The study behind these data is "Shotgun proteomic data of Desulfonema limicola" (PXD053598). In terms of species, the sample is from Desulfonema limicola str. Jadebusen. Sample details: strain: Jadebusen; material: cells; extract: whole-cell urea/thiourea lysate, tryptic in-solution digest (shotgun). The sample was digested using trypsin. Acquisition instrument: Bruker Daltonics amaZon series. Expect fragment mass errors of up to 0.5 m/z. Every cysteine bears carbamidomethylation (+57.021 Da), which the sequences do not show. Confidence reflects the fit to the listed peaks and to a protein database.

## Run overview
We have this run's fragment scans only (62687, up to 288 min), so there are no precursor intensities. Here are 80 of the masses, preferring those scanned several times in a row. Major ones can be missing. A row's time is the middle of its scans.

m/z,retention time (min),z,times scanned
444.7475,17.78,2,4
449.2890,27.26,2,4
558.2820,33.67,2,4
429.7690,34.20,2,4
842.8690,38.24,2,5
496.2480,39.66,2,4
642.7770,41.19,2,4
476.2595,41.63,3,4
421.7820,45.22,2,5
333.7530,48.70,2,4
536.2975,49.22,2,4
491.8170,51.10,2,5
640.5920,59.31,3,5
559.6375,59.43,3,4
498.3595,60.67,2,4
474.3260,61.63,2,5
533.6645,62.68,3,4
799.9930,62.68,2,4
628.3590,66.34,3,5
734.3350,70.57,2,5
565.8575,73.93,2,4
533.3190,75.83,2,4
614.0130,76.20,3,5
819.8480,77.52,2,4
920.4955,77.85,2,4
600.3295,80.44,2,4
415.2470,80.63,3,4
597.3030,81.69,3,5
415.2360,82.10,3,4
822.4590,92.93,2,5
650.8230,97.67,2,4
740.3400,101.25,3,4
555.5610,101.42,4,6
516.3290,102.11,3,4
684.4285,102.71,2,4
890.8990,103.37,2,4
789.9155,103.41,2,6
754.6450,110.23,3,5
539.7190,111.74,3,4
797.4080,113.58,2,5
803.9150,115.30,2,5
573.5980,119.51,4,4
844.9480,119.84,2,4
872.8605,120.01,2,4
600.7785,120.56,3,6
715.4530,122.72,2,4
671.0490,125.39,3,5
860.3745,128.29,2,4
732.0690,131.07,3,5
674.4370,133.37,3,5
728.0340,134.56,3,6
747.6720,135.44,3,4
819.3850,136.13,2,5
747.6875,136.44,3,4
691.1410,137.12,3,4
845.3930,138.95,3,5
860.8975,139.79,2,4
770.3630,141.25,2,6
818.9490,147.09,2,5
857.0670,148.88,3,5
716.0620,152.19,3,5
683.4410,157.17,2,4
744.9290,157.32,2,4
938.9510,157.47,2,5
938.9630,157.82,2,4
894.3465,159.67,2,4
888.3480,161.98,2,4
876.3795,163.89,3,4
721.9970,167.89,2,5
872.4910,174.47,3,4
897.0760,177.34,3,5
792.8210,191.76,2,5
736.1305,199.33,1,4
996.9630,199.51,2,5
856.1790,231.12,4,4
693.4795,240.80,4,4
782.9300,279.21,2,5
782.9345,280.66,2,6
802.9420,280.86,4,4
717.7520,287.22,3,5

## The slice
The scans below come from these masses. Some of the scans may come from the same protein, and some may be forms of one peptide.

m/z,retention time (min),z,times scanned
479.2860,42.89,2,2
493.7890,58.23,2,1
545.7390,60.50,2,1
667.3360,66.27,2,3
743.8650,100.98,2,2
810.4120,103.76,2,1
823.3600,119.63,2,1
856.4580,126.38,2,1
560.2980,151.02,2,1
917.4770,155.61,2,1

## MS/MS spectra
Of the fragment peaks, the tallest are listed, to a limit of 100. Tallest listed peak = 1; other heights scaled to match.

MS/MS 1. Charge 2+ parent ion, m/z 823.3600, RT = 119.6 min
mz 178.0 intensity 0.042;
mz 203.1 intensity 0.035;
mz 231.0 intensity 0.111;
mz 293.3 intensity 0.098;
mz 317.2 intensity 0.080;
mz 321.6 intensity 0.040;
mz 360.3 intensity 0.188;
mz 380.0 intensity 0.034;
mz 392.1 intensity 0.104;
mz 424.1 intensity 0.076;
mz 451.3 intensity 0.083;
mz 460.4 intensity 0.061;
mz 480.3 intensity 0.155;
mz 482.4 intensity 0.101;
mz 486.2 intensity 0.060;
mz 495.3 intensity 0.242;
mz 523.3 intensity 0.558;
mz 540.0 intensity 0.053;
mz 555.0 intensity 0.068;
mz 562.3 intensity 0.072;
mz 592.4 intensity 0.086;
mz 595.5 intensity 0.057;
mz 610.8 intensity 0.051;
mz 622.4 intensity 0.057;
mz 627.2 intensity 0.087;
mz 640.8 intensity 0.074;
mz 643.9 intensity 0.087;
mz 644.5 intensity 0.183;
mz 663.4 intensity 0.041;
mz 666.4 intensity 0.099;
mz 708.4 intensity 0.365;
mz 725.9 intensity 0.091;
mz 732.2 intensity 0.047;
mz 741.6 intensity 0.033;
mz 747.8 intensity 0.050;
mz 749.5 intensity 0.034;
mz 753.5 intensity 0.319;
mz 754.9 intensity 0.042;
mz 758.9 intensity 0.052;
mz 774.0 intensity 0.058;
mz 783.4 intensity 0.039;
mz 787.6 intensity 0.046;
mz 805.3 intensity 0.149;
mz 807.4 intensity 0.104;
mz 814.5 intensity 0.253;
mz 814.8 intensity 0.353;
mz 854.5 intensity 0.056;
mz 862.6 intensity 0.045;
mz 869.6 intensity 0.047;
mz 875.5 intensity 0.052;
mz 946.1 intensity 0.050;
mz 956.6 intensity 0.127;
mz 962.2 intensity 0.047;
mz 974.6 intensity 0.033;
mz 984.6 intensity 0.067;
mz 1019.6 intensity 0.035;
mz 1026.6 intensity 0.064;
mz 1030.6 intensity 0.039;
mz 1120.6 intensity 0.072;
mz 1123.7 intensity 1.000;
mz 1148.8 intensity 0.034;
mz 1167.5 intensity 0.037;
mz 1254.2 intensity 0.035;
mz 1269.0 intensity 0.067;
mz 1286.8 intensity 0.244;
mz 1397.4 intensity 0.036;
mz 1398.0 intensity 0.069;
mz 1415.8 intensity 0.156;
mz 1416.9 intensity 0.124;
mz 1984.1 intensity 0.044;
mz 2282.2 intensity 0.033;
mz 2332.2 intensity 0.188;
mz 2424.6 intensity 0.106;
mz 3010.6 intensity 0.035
Leading candidate: VMEYPSWSADYGIK (prob. 0.99)
From: DUF4198 (dnl_49110, A0A975BBC6)
Fragment annotation: 1123.7 y10, 523.3 b4, 708.4 y12(2+), 814.8 parent-18(2+), 753.5 y7, 1286.8 y11, 495.3 a4, 360.3 b3, 1415.8 y12, 480.3 y4, 1416.9 y12 13C, 666.4 y6, 643.9 y11(2+), 592.4 a5, 317.2 y3, 562.3 y10(2+), 1026.6 y9, 774.0 y13(2+), 595.5 y5, 875.5 b7-18, 203.1 a2

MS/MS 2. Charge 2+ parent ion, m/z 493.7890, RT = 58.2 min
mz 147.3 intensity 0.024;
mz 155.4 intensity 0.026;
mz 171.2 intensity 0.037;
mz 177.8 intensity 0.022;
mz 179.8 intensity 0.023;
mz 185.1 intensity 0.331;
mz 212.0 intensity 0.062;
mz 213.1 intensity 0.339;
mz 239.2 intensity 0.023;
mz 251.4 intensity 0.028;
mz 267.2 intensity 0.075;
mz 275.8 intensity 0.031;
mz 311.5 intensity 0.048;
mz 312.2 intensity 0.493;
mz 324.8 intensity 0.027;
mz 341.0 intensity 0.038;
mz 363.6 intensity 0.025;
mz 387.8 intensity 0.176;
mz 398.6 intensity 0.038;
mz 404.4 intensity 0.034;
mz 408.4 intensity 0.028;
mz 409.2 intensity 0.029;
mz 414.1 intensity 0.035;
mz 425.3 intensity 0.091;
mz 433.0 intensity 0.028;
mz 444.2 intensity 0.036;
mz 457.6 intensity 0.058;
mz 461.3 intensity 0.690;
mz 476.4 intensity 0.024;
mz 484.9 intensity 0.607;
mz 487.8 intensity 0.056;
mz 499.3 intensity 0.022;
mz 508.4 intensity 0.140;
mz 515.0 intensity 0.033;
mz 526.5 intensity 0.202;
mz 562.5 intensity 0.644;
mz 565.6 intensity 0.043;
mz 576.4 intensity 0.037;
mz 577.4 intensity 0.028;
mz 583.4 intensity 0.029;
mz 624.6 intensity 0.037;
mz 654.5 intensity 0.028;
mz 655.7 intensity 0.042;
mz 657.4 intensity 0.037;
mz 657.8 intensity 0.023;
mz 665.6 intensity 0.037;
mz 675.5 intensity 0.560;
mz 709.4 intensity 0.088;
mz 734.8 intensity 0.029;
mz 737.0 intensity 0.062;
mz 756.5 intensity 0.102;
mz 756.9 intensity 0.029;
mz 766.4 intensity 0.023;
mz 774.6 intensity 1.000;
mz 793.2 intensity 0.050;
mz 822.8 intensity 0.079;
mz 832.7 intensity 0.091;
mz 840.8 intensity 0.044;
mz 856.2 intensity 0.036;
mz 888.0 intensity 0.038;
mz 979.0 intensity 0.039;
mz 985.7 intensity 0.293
Leading candidate: VLVLTGAGEK (prob. 0.99)
From: Short-chain-enoyl-CoA hydratase (crt, A0A975GGP8)
Fragment annotation: 774.6 y8, 461.3 y5, 562.5 y6, 484.9 parent-18(2+), 675.5 y7, 312.2 b3, 213.1 b2, 185.1 a2, 526.5 b5, 387.8 y8(2+), 508.4 b5-18, 756.5 y8-18, 425.3 b4, 840.8 b9, 565.6 b6-18, 657.4 y7-18, 404.4 y4, 583.4 b6, 654.5 b7, 147.3 y1

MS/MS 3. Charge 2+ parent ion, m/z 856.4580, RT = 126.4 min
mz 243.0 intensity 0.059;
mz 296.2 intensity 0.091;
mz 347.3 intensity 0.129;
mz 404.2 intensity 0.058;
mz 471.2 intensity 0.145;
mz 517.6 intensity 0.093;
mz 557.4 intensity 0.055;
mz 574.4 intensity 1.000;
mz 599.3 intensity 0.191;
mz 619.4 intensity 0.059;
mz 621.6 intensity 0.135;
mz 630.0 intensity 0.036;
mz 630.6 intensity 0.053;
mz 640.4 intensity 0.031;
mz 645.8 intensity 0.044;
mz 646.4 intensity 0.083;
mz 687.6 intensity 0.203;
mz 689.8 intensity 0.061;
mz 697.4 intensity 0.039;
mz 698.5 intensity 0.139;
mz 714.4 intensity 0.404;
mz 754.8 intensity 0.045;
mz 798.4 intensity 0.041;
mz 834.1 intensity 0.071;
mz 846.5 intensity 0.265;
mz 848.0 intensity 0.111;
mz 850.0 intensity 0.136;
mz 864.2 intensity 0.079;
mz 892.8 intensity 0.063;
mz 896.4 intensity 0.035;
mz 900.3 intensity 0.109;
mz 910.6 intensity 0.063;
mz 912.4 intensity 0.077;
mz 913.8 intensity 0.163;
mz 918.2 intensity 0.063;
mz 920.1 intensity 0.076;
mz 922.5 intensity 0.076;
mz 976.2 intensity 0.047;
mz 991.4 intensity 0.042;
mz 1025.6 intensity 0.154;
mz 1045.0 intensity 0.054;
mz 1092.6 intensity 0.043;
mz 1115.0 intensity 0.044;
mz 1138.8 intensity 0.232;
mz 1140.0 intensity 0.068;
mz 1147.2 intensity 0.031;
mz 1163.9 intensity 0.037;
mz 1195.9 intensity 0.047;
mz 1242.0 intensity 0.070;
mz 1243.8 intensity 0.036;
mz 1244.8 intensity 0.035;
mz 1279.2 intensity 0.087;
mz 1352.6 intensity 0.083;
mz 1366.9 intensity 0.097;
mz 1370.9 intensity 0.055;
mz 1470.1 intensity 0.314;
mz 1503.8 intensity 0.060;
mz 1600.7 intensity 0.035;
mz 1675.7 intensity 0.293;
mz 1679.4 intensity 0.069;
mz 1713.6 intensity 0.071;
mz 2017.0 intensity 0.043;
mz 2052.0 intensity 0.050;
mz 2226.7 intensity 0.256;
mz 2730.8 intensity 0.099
Leading candidate: LEVEQDPTLIGGIVTK (prob. 0.99)
From: ATP synthase subunit delta (atpH, A0A975GEX6)
Fragment annotation: 574.4 y6, 714.4 b6, 1470.1 y14, 1138.8 b10, 687.6 y7, 599.3 b5, 1025.6 b9, 471.2 b4, 621.6 y12(2+), 347.3 y3, 517.6 y5, 912.4 b8, 1242.0 y12, 1140.0 b10 13C, 243.0 b2, 1370.9 y13, 1195.9 b11, 697.4 b6-17

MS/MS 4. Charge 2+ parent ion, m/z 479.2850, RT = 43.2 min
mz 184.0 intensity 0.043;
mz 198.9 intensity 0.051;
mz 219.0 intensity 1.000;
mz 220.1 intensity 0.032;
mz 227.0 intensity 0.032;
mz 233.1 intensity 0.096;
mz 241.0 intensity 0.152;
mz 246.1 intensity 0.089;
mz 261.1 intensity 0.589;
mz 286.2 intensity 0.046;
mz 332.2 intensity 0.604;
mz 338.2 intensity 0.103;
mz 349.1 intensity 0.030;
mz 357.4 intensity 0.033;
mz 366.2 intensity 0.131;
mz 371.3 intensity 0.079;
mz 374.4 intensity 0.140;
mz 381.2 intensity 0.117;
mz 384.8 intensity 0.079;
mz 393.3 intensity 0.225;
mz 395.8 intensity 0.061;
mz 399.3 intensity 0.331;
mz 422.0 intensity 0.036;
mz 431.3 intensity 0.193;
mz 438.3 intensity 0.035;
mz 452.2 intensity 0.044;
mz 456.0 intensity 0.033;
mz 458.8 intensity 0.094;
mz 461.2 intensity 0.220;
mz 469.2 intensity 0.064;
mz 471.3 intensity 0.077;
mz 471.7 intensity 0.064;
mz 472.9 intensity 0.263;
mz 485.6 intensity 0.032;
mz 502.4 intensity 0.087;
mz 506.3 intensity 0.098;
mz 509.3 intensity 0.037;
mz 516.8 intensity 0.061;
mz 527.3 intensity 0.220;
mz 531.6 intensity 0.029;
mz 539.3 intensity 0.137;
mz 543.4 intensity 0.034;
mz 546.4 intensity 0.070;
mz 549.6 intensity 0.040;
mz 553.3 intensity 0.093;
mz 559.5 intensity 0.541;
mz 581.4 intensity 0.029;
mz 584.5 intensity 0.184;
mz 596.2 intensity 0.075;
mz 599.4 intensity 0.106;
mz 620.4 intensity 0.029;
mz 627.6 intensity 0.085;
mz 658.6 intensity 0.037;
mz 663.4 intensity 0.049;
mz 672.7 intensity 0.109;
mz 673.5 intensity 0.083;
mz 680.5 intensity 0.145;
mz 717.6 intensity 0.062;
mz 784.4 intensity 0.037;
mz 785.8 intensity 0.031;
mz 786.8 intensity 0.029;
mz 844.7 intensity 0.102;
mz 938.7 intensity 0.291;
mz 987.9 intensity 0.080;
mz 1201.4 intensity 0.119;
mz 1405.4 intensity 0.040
Leading candidate: TAILGAGGAAR (prob. 0.99)
From: Shikimate dehydrogenase (NADP(+)) (aroE2, A0A975BAB5)
Fragment annotation: 559.5 y7, 399.3 b4, 393.3 y9(2+), 527.3 b6, 431.3 y5, 584.5 b7, 374.4 y4, 381.2 b4-18, 672.7 y8, 246.1 y2, 502.4 y6, 371.3 a4, 286.2 b3, 438.3 b5-18, 357.4 y4-17

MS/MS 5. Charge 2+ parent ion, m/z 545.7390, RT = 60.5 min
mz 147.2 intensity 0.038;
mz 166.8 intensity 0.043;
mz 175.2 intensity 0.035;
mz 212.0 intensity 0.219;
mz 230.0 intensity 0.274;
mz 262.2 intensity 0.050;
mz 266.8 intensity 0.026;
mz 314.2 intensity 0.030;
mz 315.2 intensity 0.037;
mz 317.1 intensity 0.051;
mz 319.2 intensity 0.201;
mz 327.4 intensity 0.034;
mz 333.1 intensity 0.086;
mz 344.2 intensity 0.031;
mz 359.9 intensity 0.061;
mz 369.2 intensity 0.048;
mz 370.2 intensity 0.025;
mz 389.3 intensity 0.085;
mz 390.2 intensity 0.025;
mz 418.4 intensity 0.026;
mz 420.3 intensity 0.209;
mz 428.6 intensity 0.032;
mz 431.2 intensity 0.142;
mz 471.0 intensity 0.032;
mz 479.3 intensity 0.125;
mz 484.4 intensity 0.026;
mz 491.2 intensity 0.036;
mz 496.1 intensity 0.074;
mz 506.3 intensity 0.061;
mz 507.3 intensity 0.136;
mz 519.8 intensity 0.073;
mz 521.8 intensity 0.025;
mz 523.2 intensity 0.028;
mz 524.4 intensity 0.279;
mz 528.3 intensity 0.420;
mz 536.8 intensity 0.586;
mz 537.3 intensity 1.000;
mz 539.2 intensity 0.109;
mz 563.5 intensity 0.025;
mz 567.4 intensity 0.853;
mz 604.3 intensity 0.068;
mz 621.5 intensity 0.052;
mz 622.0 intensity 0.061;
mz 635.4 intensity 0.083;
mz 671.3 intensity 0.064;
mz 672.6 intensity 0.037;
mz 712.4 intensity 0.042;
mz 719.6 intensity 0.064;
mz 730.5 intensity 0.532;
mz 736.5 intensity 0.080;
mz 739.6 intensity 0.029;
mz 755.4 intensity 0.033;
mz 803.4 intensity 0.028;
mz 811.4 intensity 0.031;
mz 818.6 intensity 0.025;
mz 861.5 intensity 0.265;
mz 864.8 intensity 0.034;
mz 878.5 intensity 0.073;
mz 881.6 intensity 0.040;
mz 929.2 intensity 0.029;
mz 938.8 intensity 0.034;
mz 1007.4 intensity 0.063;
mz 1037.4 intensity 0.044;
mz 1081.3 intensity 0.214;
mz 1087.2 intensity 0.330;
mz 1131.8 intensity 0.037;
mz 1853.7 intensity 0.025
Leading candidate: DNMYFTGDK (prob. 0.99)
From: AMP binding domains-containing protein (dnl_54330, A0A975GIX6)
Fragment annotation: 567.4 y5, 536.8 parent-18(2+), 730.5 y6, 524.4 b4, 230.0 b2, 861.5 y7, 212.0 b2-18, 420.3 y4, 319.2 y3, 431.2 y7(2+), 507.3 b4-17, 479.3 y8-18(2+), 333.1 a3, 671.3 b5, 506.3 b4-18, 262.2 y2, 712.4 y6-18, 147.2 y1, 755.4 b6-17, 344.2 b3-17, 811.4 b7-18

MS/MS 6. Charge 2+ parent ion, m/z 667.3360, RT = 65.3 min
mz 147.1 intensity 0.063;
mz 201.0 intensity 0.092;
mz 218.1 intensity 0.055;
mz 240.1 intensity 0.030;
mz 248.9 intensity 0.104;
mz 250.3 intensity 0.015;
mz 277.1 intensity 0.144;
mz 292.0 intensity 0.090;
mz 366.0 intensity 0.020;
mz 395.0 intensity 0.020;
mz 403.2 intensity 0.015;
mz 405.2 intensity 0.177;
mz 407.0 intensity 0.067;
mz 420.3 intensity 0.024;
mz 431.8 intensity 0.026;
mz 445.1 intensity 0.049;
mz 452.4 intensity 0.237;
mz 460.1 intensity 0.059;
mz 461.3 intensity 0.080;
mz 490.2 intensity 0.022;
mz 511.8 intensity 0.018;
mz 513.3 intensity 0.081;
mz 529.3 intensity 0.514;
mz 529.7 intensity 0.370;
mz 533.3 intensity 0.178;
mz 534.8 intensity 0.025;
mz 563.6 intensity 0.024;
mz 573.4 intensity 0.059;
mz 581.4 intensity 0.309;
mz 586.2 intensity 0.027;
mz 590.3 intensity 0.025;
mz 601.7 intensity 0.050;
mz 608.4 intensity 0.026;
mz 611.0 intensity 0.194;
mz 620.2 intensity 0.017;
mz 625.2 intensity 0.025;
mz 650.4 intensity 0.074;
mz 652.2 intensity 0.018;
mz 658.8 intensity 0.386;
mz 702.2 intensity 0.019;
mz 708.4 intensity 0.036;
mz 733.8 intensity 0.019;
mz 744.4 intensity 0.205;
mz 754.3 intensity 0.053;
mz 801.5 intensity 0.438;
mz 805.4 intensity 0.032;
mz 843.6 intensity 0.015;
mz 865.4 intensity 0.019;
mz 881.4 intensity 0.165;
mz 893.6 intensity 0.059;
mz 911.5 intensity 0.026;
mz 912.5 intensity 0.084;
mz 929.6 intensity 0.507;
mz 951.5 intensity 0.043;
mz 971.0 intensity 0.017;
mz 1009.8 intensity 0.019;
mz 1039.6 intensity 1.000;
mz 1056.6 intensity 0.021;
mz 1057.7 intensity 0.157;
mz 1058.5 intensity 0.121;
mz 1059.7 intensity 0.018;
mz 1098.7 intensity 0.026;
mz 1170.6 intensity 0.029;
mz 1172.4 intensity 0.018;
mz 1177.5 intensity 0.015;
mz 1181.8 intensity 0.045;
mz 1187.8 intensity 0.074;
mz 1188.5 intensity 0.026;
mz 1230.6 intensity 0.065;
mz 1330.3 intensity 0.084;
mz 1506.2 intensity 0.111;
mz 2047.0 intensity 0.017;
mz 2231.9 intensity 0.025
Leading candidate: IYQQGYESFAK (prob. 0.99)
From: Phasin family protein (dnl_32750, A0A975B8S2)
Fragment annotation: 1039.6 y9-18, 529.3 y9(2+), 929.6 y8, 801.5 y7, 658.8 parent-18(2+), 581.4 y5, 452.4 y4, 744.4 y6, 611.0 y10(2+), 533.3 b4, 405.2 b3, 1057.7 y9, 277.1 b2, 1058.5 y9 13C, 912.5 y8-17, 1187.8 b10, 147.1 y1, 573.4 b5-17, 218.1 y2, 951.5 b8-18, 1170.6 b10-17, 1098.7 b9-18, 911.5 y8-18, 590.3 b5, 865.4 b7-17

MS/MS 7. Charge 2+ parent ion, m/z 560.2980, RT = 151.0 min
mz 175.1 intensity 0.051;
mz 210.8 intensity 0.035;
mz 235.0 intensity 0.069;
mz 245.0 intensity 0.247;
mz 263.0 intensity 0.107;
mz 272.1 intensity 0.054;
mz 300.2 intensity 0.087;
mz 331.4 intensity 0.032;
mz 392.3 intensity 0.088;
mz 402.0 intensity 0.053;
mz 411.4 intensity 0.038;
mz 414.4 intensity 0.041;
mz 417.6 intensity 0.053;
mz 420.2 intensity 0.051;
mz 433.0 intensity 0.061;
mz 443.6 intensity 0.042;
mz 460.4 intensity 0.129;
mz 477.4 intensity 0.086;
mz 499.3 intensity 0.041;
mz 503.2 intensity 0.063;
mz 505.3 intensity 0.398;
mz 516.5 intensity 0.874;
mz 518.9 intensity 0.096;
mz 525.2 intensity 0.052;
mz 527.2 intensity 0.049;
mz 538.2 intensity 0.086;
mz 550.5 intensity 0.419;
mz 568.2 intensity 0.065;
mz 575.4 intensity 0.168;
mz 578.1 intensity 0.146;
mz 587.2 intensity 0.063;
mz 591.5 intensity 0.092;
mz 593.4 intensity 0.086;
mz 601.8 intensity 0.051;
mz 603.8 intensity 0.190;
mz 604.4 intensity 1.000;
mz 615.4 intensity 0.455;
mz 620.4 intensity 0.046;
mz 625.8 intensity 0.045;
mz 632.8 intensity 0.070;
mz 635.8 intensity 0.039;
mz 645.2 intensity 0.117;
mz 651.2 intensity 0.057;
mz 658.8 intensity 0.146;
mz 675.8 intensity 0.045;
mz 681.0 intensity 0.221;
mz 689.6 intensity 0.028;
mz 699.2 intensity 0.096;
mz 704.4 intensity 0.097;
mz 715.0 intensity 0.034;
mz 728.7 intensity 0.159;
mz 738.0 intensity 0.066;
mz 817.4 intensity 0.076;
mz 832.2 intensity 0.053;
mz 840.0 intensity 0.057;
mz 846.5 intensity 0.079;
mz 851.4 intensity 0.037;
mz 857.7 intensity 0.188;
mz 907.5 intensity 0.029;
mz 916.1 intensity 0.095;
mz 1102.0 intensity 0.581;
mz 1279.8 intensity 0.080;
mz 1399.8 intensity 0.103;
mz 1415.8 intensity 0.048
Leading candidate: DFELVPMLR (prob. 0.99)
From: TonB-dependent receptor (dnl_16600, A0A975GFK3)
Fragment annotation: 604.4 b5, 516.5 y4, 615.4 y5, 505.3 b4, 857.7 y7, 728.7 y6, 392.3 b3, 477.4 a4

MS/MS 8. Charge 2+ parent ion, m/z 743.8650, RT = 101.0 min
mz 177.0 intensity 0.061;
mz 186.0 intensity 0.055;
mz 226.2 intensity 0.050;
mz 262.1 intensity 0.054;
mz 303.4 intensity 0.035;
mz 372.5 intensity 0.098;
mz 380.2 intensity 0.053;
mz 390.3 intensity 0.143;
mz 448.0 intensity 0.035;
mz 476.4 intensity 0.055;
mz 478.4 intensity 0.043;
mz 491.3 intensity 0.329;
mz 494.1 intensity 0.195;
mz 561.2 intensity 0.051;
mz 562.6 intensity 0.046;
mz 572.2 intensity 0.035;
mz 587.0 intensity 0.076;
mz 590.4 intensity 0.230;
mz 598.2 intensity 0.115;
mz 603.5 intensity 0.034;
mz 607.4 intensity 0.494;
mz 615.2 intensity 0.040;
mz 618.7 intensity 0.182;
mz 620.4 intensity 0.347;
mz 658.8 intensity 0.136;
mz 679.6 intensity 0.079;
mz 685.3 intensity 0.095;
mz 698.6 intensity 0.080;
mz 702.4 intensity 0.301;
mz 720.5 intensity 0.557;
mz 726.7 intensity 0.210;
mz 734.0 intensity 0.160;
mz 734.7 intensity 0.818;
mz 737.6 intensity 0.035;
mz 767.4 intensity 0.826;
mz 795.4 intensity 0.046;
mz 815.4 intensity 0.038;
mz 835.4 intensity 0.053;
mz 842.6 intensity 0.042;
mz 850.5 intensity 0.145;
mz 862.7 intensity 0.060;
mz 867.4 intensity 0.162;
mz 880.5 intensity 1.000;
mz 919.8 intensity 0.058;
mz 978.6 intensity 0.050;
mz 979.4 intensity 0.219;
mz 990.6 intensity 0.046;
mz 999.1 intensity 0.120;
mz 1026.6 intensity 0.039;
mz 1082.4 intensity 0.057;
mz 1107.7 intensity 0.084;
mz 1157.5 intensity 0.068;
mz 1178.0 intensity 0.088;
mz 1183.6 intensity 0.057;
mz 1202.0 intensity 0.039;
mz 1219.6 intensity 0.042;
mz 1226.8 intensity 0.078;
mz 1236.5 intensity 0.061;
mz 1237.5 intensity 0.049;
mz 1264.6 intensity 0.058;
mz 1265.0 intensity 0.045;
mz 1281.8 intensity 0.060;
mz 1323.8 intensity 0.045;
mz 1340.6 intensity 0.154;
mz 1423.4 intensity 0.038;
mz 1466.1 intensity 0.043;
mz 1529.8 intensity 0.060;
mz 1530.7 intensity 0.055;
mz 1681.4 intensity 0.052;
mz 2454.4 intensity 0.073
Leading candidate: SYENIIFETQDK (prob. 0.99)
From: Short-chain-enoyl-CoA hydratase (crt, A0A975GGP8)
Fragment annotation: 880.5 y7, 767.4 y6, 734.7 parent-18(2+), 720.5 b6, 607.4 b5, 620.4 y5, 491.3 y4, 702.4 b6-18, 590.4 b5-17, 979.4 b8-17, 618.7 y10(2+), 867.4 b7, 1340.6 b11, 850.5 b7-17, 390.3 y3, 1107.7 y9, 476.4 b4-18, 262.1 y2, 380.2 b3, 978.6 b8-18, 1323.8 b11-17, 1219.6 y10-17, 603.5 y5-17

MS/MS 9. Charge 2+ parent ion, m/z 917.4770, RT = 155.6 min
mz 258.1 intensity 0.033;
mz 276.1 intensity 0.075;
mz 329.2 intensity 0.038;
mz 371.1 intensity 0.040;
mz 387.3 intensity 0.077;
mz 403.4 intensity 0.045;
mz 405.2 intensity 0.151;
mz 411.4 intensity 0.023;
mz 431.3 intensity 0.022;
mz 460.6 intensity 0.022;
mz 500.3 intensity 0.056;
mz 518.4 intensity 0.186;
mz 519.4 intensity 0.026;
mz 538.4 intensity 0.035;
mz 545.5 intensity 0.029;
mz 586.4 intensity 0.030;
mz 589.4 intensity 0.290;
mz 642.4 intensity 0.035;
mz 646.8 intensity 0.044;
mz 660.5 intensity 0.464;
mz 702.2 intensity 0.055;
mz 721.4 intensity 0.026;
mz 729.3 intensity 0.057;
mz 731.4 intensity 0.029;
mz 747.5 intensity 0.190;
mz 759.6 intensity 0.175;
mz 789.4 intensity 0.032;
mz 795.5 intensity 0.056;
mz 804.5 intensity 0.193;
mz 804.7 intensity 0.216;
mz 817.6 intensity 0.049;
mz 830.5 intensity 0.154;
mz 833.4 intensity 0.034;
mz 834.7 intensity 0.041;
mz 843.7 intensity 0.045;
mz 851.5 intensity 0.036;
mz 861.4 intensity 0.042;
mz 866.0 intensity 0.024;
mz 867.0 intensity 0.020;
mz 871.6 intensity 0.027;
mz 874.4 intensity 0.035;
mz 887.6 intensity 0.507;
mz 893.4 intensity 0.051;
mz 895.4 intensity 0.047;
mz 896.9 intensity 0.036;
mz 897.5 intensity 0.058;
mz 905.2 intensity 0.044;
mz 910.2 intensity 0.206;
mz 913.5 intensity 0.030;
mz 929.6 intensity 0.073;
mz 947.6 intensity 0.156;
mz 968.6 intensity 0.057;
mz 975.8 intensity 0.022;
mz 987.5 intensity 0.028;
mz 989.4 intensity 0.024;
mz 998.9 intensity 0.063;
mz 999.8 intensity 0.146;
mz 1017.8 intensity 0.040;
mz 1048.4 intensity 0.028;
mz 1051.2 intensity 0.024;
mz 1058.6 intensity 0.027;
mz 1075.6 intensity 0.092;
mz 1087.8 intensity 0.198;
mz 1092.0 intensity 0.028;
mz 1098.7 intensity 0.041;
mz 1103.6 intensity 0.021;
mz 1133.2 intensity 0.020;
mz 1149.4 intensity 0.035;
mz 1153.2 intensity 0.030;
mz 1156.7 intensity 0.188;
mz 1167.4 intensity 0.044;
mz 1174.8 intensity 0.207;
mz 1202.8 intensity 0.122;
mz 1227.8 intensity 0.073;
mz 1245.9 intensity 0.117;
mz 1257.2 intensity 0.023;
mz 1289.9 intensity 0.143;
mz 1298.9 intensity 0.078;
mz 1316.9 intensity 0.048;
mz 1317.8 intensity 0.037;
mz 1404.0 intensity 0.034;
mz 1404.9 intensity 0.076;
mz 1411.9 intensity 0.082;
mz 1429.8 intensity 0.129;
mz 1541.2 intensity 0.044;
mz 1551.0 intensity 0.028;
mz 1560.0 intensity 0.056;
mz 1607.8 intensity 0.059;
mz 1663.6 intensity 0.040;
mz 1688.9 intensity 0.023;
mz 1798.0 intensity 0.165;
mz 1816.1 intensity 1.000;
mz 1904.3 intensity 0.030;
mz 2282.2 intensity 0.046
Leading candidate: LLGFNSDSLGAVAALEEK (prob. 0.99)
From: Shikimate dehydrogenase (NADP(+)) (aroE2, A0A975BAB5)
Fragment annotation: 887.6 y9, 660.5 y6, 589.4 y5, 804.7 y16(2+), 1174.8 b12, 1087.8 y11, 747.5 b7, 1156.7 b12-18, 518.4 y4, 759.6 y7, 947.6 b9, 830.5 y8, 405.2 y3, 1289.9 y13, 1429.8 b15, 1202.8 y12, 1245.9 b13, 1075.6 b11, 1411.9 b15-18, 1298.9 b14-18, 387.3 y3-18, 276.1 y2, 929.6 b9-18, 1227.8 b13-18, 1607.8 y16, 817.6 b8-17, 1316.9 b14, 403.4 a4, 1317.8 b14 13C, 642.4 y6-18, 545.5 b5, 1551.0 y15, 987.5 b10-17, 1058.6 b11-17, 519.4 y4 13C, 431.3 b4

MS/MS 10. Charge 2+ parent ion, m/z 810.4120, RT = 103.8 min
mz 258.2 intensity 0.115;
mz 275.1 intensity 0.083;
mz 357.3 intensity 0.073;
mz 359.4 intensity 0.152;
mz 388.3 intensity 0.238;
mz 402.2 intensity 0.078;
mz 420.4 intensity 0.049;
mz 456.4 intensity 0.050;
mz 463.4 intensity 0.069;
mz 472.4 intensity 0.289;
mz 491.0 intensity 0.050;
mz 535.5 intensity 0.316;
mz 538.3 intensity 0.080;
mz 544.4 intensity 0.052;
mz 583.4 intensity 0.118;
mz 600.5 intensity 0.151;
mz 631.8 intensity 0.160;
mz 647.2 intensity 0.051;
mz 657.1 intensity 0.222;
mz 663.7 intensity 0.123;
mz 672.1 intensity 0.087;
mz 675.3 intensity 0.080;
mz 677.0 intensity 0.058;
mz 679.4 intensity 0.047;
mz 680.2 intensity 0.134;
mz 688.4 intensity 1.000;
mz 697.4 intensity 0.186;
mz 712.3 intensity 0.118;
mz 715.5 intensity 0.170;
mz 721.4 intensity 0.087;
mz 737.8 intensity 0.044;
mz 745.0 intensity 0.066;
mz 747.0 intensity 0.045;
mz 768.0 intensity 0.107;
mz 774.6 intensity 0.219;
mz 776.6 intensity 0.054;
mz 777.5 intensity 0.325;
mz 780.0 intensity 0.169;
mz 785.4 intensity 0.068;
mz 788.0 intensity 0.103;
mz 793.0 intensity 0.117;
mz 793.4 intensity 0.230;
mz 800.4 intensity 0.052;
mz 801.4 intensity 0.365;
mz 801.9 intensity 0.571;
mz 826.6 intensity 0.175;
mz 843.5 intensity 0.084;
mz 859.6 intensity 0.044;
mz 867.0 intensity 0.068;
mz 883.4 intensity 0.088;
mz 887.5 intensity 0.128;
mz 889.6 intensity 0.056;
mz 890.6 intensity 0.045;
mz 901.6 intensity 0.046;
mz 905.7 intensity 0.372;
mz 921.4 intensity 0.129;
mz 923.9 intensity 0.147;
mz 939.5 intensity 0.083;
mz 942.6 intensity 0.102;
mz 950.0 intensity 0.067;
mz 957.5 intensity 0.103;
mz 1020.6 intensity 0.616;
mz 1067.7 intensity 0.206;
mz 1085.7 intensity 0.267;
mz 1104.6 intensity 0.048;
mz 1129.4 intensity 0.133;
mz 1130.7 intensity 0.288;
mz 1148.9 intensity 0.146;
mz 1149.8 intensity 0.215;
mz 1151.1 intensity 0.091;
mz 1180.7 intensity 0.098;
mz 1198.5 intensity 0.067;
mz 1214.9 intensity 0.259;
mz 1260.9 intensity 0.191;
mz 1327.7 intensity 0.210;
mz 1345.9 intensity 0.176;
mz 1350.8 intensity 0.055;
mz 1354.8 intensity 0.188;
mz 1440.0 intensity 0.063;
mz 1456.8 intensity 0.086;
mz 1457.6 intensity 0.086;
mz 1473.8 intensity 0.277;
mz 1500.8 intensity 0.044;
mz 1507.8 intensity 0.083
Leading candidate: MLNLQDQNQFLQK (prob. 0.99)
From: Phasin family protein (dnl_32750, A0A975B8S2)
Fragment annotation: 688.4 y11(2+), 1020.6 y8, 905.7 y7, 801.4 parent-18(2+), 777.5 y6, 535.5 y4, 472.4 b4, 1130.7 y9-18, 1473.8 b12, 1085.7 b9, 388.3 y3, 1327.7 b11-18, 1067.7 b9-18, 697.4 b6-18, 1345.9 b11, 826.6 b7-17, 715.5 b6, 359.4 b3, 600.5 b5, 583.4 b5-17, 258.2 y2-17, 957.5 b8, 1456.8 b12-17, 1457.6 b12-17 13C, 843.5 b7, 939.5 b8-18, 745.0 y12(2+)

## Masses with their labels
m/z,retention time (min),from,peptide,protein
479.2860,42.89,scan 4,TAILGAGGAAR,aroE2
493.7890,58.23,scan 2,VLVLTGAGEK,crt
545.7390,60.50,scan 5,DNMYFTGDK,AMP binding domains-containing protein (A0A975GIX6)
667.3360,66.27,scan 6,IYQQGYESFAK,Phasin family protein (A0A975B8S2)
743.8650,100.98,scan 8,SYENIIFETQDK,crt
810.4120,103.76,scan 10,MLNLQDQNQFLQK,Phasin family protein (A0A975B8S2)
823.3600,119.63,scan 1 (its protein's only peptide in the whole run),VMEYPSWSADYGIK,DUF4198 (A0A975BBC6) (rests on one peptide)
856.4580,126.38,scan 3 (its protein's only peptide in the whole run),LEVEQDPTLIGGIVTK,atpH (rests on one peptide)
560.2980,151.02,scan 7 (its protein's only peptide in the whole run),DFELVPMLR,TonB-dependent receptor (A0A975GFK3) (rests on one peptide)
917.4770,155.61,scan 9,LLGFNSDSLGAVAALEEK,aroE2

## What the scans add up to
- Scans 2 and 8: 2 peptides of Short-chain-enoyl-CoA hydratase (crt, A0A975GGP8). These scans cover residues 2-13 and 51-60 of its 262 residues.
- Scans 4 and 9: 2 peptides of Shikimate dehydrogenase (NADP(+)) (aroE2, A0A975BAB5). These scans cover residues 99-116 and 124-134 of its 273 residues.
- Scans 6 and 10: 2 peptides of Phasin family protein (dnl_32750, A0A975B8S2). These scans cover residues 1-13 and 64-74 of its 90 residues.